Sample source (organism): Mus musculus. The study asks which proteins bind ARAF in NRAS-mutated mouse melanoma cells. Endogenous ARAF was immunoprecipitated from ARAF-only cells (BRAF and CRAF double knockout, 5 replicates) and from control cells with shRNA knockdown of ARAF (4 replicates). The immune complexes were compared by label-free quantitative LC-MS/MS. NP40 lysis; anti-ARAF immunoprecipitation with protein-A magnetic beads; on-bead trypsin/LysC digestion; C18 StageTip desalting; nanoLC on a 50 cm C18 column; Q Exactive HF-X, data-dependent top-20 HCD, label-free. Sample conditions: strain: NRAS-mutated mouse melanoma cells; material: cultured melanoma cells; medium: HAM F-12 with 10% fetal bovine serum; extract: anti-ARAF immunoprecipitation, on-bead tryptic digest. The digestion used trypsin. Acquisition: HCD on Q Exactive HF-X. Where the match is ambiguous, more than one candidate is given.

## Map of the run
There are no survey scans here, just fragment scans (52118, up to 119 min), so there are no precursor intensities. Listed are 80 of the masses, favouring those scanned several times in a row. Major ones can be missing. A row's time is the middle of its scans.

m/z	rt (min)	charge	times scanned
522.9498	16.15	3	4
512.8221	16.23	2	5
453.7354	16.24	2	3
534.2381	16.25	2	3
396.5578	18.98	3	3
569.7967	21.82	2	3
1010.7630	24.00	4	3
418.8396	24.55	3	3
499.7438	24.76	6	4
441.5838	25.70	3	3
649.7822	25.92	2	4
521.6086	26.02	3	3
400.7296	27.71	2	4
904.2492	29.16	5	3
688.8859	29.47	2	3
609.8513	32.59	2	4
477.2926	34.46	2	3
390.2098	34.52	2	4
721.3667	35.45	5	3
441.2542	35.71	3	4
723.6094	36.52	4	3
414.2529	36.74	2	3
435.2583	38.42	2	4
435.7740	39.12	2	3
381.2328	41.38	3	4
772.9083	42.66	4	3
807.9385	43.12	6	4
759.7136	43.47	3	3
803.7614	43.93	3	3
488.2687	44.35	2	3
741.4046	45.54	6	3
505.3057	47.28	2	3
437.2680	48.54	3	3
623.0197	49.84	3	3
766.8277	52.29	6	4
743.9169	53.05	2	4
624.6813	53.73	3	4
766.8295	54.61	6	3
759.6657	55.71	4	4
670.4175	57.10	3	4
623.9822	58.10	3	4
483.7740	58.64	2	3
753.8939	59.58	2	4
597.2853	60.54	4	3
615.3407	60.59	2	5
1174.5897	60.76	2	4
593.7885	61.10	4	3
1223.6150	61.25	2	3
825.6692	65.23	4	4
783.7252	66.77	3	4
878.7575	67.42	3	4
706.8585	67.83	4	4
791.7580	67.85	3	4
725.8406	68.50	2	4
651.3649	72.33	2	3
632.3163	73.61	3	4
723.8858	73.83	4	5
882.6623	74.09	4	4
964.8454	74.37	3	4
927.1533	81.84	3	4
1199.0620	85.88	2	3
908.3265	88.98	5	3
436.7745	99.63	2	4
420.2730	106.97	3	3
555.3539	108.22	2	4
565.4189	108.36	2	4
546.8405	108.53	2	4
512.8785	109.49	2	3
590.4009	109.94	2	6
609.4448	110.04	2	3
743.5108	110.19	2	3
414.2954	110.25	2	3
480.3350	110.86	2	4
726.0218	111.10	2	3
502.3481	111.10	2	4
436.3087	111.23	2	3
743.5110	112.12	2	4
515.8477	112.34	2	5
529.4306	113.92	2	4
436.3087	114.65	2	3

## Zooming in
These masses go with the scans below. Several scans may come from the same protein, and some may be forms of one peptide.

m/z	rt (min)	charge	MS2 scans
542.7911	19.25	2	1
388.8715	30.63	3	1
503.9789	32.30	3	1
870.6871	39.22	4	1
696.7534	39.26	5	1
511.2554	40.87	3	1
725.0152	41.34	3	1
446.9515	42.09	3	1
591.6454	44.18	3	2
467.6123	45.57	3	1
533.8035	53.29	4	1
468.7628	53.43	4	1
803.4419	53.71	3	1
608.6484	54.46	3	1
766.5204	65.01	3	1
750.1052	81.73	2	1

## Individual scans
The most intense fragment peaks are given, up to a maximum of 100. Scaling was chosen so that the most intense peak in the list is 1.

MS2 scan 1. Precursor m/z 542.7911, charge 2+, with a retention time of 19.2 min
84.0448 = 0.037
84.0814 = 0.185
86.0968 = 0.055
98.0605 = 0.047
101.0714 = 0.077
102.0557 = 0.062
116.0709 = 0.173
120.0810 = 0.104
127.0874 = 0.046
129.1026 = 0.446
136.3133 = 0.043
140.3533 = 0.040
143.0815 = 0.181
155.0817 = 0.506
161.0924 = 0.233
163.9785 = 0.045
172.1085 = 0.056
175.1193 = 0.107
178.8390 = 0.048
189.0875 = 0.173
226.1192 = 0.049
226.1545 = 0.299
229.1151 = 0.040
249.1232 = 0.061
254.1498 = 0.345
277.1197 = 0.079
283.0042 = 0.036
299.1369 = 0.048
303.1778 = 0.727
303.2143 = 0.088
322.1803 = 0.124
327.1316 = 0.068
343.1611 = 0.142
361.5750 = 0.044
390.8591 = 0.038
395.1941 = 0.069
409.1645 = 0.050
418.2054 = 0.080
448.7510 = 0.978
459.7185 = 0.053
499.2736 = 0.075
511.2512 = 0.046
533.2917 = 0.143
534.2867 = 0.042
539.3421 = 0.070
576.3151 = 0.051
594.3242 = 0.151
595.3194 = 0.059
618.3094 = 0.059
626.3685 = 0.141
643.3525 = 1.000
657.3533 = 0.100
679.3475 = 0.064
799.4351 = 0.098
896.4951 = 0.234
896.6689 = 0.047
Fragment annotation:
175.1193,y1 +R
303.1778,y2 +Q
418.2054,y3 +D
643.3525,y5 +PK
322.1803,y5++
799.4351,y7 +GV
896.4951,y8 +P
448.7510,y8++
499.2736,y9++ +T
189.0875,b2 +ST
343.1611,b4 +PG
161.0924,a2
127.0874,int PG-CO
155.0817,int PG
226.1545,int PK
254.1498,int PGV
594.3242,int PGVPKD
84.0448,Imm-Q-NH3
84.0814,Imm-K-NH3
101.0714,Imm-Q
First choice: STPGVPKDQR, 99%
Protein: La-related protein 4B (Larp4b, Q6A0A2)

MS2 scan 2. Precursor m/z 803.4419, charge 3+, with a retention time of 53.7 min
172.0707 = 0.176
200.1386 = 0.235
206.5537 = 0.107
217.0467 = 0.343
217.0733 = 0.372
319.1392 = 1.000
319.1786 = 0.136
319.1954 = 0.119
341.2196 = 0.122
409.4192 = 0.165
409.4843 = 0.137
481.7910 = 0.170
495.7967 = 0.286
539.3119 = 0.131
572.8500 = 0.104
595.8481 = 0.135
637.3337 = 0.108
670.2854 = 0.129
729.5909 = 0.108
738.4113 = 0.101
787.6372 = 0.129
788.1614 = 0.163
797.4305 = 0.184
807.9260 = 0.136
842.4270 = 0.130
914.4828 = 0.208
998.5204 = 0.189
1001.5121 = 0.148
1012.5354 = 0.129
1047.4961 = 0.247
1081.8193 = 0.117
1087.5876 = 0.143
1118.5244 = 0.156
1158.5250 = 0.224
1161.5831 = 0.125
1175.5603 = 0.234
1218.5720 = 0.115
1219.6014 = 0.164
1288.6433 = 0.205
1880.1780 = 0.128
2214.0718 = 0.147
Fragment annotation:
319.1954,y3 +TAK
998.5204,y9
1161.5831,y10 +Y
842.4270,y16++
495.7967,b9++
539.3119,b10++ +S
595.8481,b11++ +L
807.9260,b15++
914.4828,b17++ +VN
200.1386,y2-H2O
1087.5876,b20-NH3++
797.4305,prec-H2O+++
First choice: LIRDKVAGHSLGYGFVNYVTAK, 90%
Protein: ELAV-like protein 1 (Elavl1, P70372)

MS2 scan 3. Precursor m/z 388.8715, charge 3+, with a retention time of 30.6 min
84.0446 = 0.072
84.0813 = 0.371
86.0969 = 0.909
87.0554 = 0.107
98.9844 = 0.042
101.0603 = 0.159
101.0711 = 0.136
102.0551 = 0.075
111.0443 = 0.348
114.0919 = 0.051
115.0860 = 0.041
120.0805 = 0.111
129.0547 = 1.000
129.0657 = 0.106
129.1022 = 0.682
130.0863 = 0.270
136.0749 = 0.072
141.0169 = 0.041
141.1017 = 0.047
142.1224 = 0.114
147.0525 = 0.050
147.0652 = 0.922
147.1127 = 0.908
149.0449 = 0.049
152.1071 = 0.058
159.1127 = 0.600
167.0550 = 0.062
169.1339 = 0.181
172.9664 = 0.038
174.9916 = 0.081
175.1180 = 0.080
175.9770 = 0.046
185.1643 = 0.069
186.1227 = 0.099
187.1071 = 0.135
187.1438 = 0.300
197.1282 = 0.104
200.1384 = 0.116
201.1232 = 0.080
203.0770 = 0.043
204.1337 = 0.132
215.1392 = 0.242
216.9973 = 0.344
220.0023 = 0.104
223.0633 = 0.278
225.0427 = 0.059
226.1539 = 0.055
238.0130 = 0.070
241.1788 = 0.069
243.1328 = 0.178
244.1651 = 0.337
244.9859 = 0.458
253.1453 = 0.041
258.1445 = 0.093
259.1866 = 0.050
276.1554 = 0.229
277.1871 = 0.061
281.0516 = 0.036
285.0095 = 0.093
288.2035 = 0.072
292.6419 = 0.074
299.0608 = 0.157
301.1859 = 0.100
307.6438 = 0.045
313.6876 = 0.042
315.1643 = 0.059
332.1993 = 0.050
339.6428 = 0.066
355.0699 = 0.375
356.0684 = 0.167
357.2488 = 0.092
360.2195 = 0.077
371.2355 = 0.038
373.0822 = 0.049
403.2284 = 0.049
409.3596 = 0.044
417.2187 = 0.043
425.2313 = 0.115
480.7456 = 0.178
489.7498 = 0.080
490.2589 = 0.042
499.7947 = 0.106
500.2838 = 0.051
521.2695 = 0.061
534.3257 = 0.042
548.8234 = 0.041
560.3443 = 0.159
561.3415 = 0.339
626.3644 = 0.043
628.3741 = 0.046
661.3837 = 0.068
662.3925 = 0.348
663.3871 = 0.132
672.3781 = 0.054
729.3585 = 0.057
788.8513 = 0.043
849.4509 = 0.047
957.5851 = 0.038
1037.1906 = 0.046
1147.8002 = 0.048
Fragment annotation:
147.1127,y1 +K
204.1337,y2 +G
152.1071,y3++ +V
360.2195,y4 +G
663.3871,y6 +FR
332.1993,y6++
849.4509,y8 +GE
425.2313,y8++
489.7498,y9++ +E
187.1071,b2 +SV
129.1022,y1-H2O
130.0863,y1-NH3
186.1227,y2-H2O
480.7456,y9-H2O++
159.1127,a2
84.0446,Imm-E-H2O
84.0813,Imm-K-NH3
102.0551,Imm-E
120.0805,Imm-F
First choice: SVEGEFRGVGK, 99%
Protein: 28S rRNA (uridine-N(3))-methyltransferase (Spout1, Q3UHX9)

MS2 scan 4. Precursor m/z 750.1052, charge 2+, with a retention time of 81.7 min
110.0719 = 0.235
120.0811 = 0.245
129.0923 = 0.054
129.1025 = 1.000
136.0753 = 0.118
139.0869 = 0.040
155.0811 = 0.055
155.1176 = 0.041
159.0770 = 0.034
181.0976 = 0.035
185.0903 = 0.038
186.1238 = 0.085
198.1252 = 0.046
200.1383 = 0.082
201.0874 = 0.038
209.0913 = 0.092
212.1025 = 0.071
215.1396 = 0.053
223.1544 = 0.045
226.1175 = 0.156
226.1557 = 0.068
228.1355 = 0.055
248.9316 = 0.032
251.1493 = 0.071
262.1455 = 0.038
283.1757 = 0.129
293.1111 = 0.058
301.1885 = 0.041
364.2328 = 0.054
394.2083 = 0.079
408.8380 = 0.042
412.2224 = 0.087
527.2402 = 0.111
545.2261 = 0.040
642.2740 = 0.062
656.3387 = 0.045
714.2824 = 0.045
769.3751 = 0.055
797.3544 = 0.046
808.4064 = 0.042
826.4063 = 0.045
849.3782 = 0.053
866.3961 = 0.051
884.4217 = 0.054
Fragment annotation: nothing assigned
First choice: unknown

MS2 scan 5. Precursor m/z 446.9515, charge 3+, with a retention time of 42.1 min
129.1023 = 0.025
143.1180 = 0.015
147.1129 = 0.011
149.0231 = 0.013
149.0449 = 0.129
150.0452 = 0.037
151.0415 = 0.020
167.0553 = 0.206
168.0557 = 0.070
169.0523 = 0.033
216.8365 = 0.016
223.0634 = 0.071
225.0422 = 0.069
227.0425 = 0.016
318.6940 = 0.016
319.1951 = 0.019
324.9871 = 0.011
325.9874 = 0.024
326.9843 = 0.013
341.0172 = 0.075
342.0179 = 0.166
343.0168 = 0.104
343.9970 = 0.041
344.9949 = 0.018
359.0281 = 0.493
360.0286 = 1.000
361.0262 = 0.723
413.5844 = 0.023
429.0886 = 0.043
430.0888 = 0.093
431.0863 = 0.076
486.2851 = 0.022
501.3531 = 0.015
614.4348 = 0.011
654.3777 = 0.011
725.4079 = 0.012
Fragment annotation:
501.3531,y4
614.4348,y5 +L
486.2851,b4
654.3777,b6 +PA
725.4079,b7 +A
First choice: RMVVPAALKVVR, 90%
Protein: Large ribosomal subunit protein uL13 (Rpl13a, P19253)

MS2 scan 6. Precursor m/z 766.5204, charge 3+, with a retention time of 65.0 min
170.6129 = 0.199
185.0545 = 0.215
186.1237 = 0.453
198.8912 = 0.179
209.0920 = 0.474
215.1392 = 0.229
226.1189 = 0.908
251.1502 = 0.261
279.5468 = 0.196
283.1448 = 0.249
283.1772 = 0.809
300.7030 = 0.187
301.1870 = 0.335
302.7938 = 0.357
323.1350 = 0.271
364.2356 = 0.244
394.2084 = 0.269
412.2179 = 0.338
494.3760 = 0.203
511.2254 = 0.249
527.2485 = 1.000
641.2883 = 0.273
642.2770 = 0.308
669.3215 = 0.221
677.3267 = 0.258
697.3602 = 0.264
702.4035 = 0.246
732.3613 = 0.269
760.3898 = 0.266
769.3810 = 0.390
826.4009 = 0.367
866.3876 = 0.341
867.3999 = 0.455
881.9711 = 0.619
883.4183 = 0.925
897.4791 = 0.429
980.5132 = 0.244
Fragment annotation: nothing assigned
First choice: none found

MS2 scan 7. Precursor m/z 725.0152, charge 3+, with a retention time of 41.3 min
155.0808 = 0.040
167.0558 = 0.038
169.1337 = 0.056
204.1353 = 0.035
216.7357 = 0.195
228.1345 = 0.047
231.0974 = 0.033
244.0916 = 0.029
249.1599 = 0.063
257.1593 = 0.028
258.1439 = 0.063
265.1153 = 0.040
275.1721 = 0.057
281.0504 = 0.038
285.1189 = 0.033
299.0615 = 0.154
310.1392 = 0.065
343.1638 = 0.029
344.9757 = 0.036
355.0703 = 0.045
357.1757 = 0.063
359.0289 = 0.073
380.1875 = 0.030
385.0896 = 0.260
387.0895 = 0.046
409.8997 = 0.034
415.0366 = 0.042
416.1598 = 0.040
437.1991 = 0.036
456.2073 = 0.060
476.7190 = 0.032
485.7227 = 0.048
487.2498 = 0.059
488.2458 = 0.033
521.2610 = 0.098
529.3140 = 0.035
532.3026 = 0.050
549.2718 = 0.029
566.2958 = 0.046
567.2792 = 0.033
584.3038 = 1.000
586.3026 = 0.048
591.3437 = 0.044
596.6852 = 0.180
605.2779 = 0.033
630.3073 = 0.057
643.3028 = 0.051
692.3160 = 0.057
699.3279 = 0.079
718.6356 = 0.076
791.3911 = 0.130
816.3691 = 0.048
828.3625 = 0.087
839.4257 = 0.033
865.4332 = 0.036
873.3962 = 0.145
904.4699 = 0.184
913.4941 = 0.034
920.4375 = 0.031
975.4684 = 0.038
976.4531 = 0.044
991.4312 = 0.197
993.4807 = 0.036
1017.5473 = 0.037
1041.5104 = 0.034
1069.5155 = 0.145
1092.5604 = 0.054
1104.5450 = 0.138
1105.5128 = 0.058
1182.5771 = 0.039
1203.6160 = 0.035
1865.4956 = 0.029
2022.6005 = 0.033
Fragment annotation:
275.1721,y2 +QK
487.2498,y4 +PD
584.3038,y5 +P
699.3279,y6 +D
828.3625,y7 +E
991.4312,y8 +Y
231.0974,b2 +TE
630.3073,b6
816.3691,b8 +GE
873.3962,b9 +G
437.1991,b9++
485.7227,b10++ +P
1069.5155,b11 +V
1182.5771,b12 +L
257.1593,y2-H2O
258.1439,y2-NH3
566.2958,y5-H2O
567.2792,y5-NH3
476.7190,b10-H2O++
1041.5104,a11
244.0916,int GEG
310.1392,int DPP
First choice: TEKEAAGEGPVLYEDPPDQK, 99%
Protein: DNA repair nuclease/redox regulator APEX1 (Apex1, P28352)

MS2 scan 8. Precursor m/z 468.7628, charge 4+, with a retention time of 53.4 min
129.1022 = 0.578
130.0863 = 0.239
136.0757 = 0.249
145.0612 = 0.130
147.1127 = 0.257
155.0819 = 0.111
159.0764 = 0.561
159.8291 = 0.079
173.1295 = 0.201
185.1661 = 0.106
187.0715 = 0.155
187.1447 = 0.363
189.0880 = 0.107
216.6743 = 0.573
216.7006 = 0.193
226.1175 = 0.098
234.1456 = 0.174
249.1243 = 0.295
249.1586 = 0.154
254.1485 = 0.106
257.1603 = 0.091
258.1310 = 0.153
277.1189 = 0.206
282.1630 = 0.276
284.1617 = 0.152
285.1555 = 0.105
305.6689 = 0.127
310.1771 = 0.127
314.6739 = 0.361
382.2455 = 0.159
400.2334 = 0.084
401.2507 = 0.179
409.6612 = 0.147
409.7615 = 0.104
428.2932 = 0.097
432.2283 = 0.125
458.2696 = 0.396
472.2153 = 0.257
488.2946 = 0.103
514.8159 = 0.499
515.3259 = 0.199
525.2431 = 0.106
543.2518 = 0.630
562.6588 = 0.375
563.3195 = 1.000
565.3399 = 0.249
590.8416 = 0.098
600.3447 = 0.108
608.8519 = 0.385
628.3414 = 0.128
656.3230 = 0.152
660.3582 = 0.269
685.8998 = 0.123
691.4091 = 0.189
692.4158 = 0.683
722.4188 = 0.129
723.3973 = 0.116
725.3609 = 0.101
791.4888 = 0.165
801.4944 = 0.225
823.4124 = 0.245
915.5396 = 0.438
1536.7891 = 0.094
Fragment annotation:
147.1127,y1 +K
234.1456,y2 +S
801.4944,y7
401.2507,y7++
915.5396,y8 +N
458.2696,y8++
514.8159,y9++ +L
565.3399,y10++ +T
608.8519,y11++ +S
562.6588,y15+++
187.0715,b2 +DA
472.2153,b4 +ER
543.2518,b5 +A
129.1022,y1-H2O
130.0863,y1-NH3
600.3447,y11-NH3++
525.2431,b5-H2O
725.3609,b7-H2O
159.0764,a2
285.1555,int LNG
First choice: DAERAISTLNGLRLQSK, 99%
Protein: ELAV-like protein 1 (Elavl1, P70372)

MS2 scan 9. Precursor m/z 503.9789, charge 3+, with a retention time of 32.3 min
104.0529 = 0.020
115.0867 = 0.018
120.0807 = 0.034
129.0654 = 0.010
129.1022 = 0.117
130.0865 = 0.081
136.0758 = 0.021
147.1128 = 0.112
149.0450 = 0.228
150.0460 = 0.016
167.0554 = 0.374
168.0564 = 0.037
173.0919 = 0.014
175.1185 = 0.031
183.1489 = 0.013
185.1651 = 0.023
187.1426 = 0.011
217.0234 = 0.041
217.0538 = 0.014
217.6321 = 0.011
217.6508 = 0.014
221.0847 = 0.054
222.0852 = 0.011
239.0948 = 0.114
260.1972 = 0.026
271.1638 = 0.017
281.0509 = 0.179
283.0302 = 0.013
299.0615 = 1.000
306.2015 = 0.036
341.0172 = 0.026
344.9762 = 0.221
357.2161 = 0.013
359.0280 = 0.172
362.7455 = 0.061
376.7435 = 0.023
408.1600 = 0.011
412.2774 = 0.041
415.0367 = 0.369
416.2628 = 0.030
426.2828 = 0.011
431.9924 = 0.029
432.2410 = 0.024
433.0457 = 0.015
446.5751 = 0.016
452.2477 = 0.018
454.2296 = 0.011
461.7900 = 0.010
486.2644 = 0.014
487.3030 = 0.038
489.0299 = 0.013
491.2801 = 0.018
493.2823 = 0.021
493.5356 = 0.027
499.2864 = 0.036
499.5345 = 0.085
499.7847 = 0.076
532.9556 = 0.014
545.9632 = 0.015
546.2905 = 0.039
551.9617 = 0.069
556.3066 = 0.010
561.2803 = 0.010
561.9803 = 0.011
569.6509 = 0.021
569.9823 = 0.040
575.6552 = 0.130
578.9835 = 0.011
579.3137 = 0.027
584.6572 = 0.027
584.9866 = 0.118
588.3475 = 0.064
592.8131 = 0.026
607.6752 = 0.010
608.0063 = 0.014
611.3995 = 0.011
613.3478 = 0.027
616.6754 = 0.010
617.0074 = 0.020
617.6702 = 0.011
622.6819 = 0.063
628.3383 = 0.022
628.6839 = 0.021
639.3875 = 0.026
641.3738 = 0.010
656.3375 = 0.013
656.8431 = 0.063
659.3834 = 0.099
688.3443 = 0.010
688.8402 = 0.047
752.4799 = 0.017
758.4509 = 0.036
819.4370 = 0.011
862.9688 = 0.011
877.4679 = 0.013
Fragment annotation:
175.1185,y1 +R
416.2628,y4 +VAA
487.3030,y5 +A
588.3475,y6 +T
659.3834,y7 +A
758.4509,y8 +V
639.3875,b6
752.4799,b7 +L
376.7435,b7++
426.2828,b8++ +V
461.7900,b9++ +A
641.3738,y7-H2O
611.3995,a6
First choice: SGRKPILVATAVAAR, 90%
Protein: ATP-dependent RNA helicase DDX3Y (Ddx3y, Q62095)

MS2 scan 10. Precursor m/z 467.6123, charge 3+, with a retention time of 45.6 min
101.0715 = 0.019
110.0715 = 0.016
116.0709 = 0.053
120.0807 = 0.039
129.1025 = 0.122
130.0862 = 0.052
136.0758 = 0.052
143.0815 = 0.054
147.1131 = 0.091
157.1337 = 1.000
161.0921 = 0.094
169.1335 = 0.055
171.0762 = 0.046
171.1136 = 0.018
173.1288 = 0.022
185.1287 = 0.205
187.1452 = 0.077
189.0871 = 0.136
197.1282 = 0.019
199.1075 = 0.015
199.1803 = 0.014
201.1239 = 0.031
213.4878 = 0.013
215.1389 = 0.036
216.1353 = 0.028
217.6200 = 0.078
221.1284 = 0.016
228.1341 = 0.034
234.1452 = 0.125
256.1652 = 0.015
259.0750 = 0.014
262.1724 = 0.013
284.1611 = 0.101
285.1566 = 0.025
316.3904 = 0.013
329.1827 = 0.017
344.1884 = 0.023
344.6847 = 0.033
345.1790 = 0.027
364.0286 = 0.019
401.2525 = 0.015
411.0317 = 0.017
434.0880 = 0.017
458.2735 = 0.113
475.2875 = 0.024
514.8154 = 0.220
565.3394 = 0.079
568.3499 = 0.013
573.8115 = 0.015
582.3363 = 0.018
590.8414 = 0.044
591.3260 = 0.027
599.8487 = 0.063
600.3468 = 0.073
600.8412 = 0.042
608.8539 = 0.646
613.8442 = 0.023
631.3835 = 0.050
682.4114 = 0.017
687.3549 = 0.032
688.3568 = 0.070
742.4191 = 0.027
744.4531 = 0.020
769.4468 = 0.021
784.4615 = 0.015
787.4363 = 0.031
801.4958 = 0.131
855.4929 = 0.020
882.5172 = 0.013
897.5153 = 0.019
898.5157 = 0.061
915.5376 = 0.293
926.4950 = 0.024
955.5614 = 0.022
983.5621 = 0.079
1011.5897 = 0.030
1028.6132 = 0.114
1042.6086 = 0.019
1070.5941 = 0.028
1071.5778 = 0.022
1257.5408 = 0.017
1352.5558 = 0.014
Relative to scan 8, the neutral mass is about 471.21 Da lighter. Recurring here: that scan's y2, y7, y7++, y8, y8++, y9++, y10++ and y11++.
Fragment annotation:
147.1131,y1 +K
234.1452,y2 +S
475.2875,y4 +LQ
631.3835,y5 +R
801.4958,y7 +GL
401.2525,y7++
915.5376,y8 +N
458.2735,y8++
514.8154,y9++ +L
565.3394,y10++ +T
608.8539,y11++ +S
185.1287,b2 +AI
129.1025,y1-H2O
130.0862,y1-NH3
216.1353,y2-H2O
345.1790,y3-NH3
784.4615,y7-NH3
898.5157,y8-NH3
1011.5897,y9-NH3
599.8487,y11-H2O++
157.1337,a2
161.0921,int ST-CO
171.0762,int ST-H2O
171.1136,int GL
173.1288,int IS-CO
187.1452,int TL-CO
189.0871,int ST
197.1282,int TL-H2O
201.1239,int IS
215.1389,int TL
228.1341,int LN
285.1566,int LNG
329.1827,int TLN
101.0715,Imm-Q
600.3468,y11-H2O++ M+1
First choice: AISTLNGLRLQSK, 99%
Protein: ELAV-like protein 1 (Elavl1, P70372)

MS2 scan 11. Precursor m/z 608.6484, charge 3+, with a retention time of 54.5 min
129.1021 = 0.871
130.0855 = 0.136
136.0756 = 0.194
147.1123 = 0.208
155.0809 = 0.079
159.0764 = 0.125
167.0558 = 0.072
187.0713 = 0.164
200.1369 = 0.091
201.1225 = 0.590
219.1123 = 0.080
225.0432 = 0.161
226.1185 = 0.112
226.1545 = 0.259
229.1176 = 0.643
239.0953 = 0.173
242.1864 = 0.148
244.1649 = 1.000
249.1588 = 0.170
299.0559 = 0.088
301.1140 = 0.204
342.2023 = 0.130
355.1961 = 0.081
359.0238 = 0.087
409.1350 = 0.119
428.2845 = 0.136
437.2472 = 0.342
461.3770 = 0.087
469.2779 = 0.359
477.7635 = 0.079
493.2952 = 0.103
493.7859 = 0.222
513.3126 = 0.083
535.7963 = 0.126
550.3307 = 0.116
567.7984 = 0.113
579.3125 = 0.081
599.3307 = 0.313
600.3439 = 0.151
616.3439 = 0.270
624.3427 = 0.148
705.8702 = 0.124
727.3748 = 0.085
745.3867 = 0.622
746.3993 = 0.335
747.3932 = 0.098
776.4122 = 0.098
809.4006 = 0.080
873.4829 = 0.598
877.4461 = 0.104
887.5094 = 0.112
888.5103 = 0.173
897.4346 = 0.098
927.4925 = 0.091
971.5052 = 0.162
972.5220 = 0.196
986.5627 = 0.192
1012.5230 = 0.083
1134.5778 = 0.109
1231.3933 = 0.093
Fragment annotation:
147.1123,y1 +K
877.4461,y7
1134.5778,y10 +SGL
567.7984,y10++
624.3427,y11++ +I
705.8702,y12++ +Y
187.0713,b2 +DA
301.1140,b3 +N
129.1021,y1-H2O
130.0855,y1-NH3
972.5220,y8-H2O
535.7963,y10-CH4SO++
159.0764,a2
136.0756,Imm-Y
First choice: DANLYISGLPRTM[+15.9949]TQK, 90%
Protein: ELAV-like protein 1 (Elavl1, P70372)

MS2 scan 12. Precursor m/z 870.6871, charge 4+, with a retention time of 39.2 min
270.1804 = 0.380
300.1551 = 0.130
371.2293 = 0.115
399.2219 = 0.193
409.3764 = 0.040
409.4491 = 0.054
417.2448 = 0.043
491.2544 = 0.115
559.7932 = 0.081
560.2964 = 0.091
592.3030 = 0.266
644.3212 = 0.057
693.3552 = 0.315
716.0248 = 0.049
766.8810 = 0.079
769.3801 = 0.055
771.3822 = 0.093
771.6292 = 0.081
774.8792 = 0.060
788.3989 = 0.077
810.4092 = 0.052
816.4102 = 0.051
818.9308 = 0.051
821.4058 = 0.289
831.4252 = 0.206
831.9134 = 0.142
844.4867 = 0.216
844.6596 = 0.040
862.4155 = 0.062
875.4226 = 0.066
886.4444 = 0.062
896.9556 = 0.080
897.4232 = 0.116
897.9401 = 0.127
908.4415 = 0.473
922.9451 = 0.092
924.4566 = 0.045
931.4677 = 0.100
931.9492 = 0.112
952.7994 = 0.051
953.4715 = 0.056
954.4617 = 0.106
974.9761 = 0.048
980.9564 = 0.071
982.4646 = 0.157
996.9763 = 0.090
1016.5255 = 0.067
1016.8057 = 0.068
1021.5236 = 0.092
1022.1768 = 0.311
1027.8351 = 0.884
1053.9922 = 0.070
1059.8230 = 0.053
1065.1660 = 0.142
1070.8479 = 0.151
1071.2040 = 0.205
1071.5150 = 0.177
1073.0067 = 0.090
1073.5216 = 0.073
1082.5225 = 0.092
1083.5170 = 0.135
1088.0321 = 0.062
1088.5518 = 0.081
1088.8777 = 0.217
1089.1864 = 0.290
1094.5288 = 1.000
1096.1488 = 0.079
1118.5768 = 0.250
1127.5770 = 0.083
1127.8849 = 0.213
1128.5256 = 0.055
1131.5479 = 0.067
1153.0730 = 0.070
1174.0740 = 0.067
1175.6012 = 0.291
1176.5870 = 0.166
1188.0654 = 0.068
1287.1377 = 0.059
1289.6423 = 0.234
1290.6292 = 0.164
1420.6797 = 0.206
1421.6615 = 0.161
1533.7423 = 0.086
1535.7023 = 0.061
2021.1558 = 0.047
Fragment annotation:
491.2544,y4
592.3030,y5 +T
693.3552,y6 +T
821.4058,y7 +Q
908.4415,y8 +S
1021.5236,y9 +I
1118.5768,y10 +P
559.7932,y10++
1175.6012,y11 +G
1289.6423,y12 +N
1420.6797,y13 +M
1533.7423,y14 +L
922.9451,y17++ +SSH
1073.0067,y20++ +GKD
886.4444,y24+++
952.7994,y26+++ +AQ
1027.8351,y28+++ +PQ
1070.8479,y29+++ +E
1094.5288,y30+++ +A
270.1804,b3 +VVA
399.2219,b4 +E
1153.0730,b21++
1128.5256,y21-H2O++
896.9556,b17-NH3++
371.2293,a4
300.1551,int VAE
560.2964,y10++ M+1
First choice: VVAEPQAQRVQEGKDSSHLMNGPISQTTSQTR, 99%
Protein: La-related protein 4B (Larp4b, Q6A0A2)

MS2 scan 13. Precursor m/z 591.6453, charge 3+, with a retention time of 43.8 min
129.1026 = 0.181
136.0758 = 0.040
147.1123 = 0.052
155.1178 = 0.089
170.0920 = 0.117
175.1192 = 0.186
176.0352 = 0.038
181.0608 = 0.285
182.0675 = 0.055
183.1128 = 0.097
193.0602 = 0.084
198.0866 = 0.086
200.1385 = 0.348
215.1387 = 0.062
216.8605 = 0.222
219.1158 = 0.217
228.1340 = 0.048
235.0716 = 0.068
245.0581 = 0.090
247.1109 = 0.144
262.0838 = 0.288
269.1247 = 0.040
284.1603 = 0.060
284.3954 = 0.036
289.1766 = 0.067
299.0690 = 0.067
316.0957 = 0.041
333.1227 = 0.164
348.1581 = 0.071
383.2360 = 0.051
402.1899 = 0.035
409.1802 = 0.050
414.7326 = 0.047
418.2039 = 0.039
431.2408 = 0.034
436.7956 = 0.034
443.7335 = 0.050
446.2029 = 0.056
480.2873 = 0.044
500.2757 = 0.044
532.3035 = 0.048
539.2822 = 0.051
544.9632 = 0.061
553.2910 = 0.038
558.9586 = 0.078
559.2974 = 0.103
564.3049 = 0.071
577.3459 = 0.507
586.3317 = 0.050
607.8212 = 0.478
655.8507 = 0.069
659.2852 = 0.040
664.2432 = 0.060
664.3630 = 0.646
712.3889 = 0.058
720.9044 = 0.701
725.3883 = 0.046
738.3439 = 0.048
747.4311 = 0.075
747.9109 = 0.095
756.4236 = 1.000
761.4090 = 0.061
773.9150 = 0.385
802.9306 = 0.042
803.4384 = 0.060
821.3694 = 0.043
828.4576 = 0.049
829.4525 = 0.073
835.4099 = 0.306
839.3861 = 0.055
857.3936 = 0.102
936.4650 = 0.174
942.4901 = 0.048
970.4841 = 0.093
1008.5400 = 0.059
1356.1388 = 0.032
Fragment annotation:
175.1192,y1 +R
443.7335,y7++
500.2757,y8++ +L
564.3049,y9++ +Q
607.8212,y10++ +S
664.3630,y11++ +L
720.9044,y12++ +L
756.4236,y13++ +A
262.0838,b2 +NM[+15.9949]
333.1227,b3 +A
446.2029,b4 +L
655.8507,y11-NH3++
712.3889,y12-NH3++
747.9109,y13-NH3++
198.0866,b2-CH4SO
245.0581,b2-NH3
269.1247,b3-CH4SO
316.0957,b3-NH3
136.0758,Imm-Y
First choice: NM[+15.9949]ALLSQLYHSPARR, 99%
Protein: ELAV-like protein 1 (Elavl1, P70372)

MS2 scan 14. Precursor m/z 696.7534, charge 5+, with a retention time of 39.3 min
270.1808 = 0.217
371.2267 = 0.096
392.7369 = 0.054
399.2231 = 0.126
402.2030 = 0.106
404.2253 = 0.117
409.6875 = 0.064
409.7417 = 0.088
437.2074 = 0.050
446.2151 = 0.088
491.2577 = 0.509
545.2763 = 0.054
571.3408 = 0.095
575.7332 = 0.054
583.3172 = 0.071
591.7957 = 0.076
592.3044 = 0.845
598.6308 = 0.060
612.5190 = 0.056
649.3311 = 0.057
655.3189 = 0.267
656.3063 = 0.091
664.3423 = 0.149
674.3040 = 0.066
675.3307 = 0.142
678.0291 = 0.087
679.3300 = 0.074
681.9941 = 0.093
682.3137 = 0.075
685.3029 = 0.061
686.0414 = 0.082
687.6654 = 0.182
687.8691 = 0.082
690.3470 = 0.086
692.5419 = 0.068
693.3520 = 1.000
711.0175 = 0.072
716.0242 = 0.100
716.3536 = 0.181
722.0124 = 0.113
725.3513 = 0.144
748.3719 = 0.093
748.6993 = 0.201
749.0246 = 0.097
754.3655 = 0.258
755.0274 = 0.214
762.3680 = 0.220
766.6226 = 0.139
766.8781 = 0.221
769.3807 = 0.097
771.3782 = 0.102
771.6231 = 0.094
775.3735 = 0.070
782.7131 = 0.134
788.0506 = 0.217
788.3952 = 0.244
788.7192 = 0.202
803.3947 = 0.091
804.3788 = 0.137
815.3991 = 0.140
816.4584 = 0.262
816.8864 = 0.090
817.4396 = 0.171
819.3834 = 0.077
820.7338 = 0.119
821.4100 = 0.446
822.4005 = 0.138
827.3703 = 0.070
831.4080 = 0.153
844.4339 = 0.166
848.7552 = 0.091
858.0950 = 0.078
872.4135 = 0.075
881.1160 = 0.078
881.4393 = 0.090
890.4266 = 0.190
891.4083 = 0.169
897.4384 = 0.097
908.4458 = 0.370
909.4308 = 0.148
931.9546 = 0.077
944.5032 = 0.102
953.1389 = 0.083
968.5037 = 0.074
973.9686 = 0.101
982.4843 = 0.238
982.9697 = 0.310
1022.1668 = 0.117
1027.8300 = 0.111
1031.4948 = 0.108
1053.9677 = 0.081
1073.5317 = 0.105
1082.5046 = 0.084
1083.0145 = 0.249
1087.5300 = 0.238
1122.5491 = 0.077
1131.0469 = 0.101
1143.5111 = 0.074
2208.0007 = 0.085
The same neutral mass as scan 12, at another charge and at about the same time. The peaks in common include scan 12's b3, b4, y4, y5, y6, y7, y8 and y28+++.
Fragment annotation:
404.2253,y3 +QTR
491.2577,y4 +S
592.3044,y5 +T
693.3520,y6 +T
821.4100,y7 +Q
908.4458,y8 +S
1027.8300,y28+++
270.1808,b3 +VVA
399.2231,b4 +E
788.0506,b22+++
858.0950,b24+++ +PI
803.3947,y7-H2O
804.3788,y7-NH3
402.2030,y7-H2O++
890.4266,y8-H2O
891.4083,y8-NH3
446.2151,y8-NH3++
1087.5300,b20-NH3++
371.2267,a4
First choice: VVAEPQAQRVQEGKDSSHLMNGPISQTTSQTR, 90%
Protein: La-related protein 4B (Larp4b, Q6A0A2)

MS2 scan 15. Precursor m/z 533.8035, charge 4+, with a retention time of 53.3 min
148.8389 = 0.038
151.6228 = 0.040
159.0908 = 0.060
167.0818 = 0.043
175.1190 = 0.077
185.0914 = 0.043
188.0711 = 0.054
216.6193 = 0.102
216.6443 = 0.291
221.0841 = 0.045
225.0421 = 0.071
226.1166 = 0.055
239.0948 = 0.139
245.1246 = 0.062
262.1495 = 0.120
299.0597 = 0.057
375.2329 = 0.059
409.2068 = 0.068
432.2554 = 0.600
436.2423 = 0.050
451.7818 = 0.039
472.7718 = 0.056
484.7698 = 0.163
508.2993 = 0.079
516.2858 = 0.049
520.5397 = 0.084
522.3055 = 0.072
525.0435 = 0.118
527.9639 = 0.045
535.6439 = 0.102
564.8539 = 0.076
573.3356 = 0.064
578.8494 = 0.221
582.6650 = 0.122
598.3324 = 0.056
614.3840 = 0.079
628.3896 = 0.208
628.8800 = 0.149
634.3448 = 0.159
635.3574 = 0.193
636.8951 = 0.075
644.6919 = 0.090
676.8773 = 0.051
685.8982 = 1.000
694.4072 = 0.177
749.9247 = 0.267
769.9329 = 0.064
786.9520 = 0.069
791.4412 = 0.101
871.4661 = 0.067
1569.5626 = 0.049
Fragment annotation:
175.1190,y1 +R
262.1495,y2 +S
375.2329,y3 +L
432.2554,y4 +G
634.3448,y6 +TT
472.7718,b8++
522.3055,b9++ +V
578.8494,b10++ +L
628.3896,b11++ +V
685.8982,b12++ +D
749.9247,b13++ +Q
245.1246,y2-NH3
791.4412,b14-H2O++
First choice: FGRIINSRVLVDQTTGLSR, 99%
Protein: ELAV-like protein 1 (Elavl1, P70372)

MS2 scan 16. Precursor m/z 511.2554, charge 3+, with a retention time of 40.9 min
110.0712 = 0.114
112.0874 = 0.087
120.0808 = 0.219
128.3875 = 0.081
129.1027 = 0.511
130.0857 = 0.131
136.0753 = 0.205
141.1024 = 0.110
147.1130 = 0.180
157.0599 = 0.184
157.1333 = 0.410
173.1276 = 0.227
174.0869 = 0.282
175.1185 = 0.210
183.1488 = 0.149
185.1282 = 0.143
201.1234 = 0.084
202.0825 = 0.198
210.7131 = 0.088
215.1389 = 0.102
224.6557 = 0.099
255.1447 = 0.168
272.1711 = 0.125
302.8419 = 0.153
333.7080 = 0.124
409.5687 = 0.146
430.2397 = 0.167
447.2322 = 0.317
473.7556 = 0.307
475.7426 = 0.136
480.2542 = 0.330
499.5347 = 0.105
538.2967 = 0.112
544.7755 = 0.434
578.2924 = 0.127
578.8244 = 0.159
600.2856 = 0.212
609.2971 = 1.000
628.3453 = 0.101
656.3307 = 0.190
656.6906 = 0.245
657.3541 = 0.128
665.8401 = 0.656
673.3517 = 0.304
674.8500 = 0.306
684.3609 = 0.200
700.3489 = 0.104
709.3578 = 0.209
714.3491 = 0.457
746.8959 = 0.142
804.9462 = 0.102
Fragment annotation:
175.1185,y1 +R
272.1711,y2 +P
430.2397,y4 +AS
656.3307,y6 +PE
480.2542,y8++ +FR
544.7755,y9++ +E
609.2971,y10++ +E
665.8401,y11++ +L
709.3578,y12++ +S
202.0825,b2 +NS
255.1447,y2-NH3
700.3489,y12-H2O++
174.0869,a2
173.1276,int SL-CO
201.1234,int SL
112.0874,Imm-R-NH3
120.0808,Imm-F
First choice: NSLEEFRPEASPR, 99%
Protein: Transmembrane and coiled-coil domain protein 3 (Tmcc3, Q8R310)

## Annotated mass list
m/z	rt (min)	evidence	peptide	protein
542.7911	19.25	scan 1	STPGVPKDQR	Larp4b
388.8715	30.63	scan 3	SVEGEFRGVGK	Spout1
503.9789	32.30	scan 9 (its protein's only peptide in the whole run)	SGRKPILVATAVAAR	Ddx3y (rests on one peptide)
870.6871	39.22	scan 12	VVAEPQAQRVQEGKDSSHLMNGPISQTTSQTR	Larp4b
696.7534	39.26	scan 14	VVAEPQAQRVQEGKDSSHLMNGPISQTTSQTR	Larp4b
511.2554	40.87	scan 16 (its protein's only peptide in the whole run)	NSLEEFRPEASPR	Tmcc3 (rests on one peptide)
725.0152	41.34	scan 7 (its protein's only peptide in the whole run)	TEKEAAGEGPVLYEDPPDQK	Apex1 (rests on one peptide)
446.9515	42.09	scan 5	RMVVPAALKVVR	Rpl13a
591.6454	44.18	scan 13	NM[+15.9949]ALLSQLYHSPARR	Elavl1
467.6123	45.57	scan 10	AISTLNGLRLQSK	Elavl1
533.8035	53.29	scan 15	FGRIINSRVLVDQTTGLSR	Elavl1
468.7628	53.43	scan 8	DAERAISTLNGLRLQSK	Elavl1
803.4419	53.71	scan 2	LIRDKVAGHSLGYGFVNYVTAK	Elavl1
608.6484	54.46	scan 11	DANLYISGLPRTM[+15.9949]TQK	Elavl1
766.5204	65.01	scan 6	unknown	-
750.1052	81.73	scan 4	unknown	-

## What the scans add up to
- Scans 1, 12 and 14: 2 peptides of La-related protein 4B (Larp4b, Q6A0A2). These scans cover residues 9-40 and 704-713 of its 741 residues.
- Scans 2, 8, 10, 11, 13 and 15: 6 peptides of ELAV-like protein 1 (Elavl1, P70372). These scans cover residues 51-89, 105-120, 129-147 and 192-206 of its 326 residues.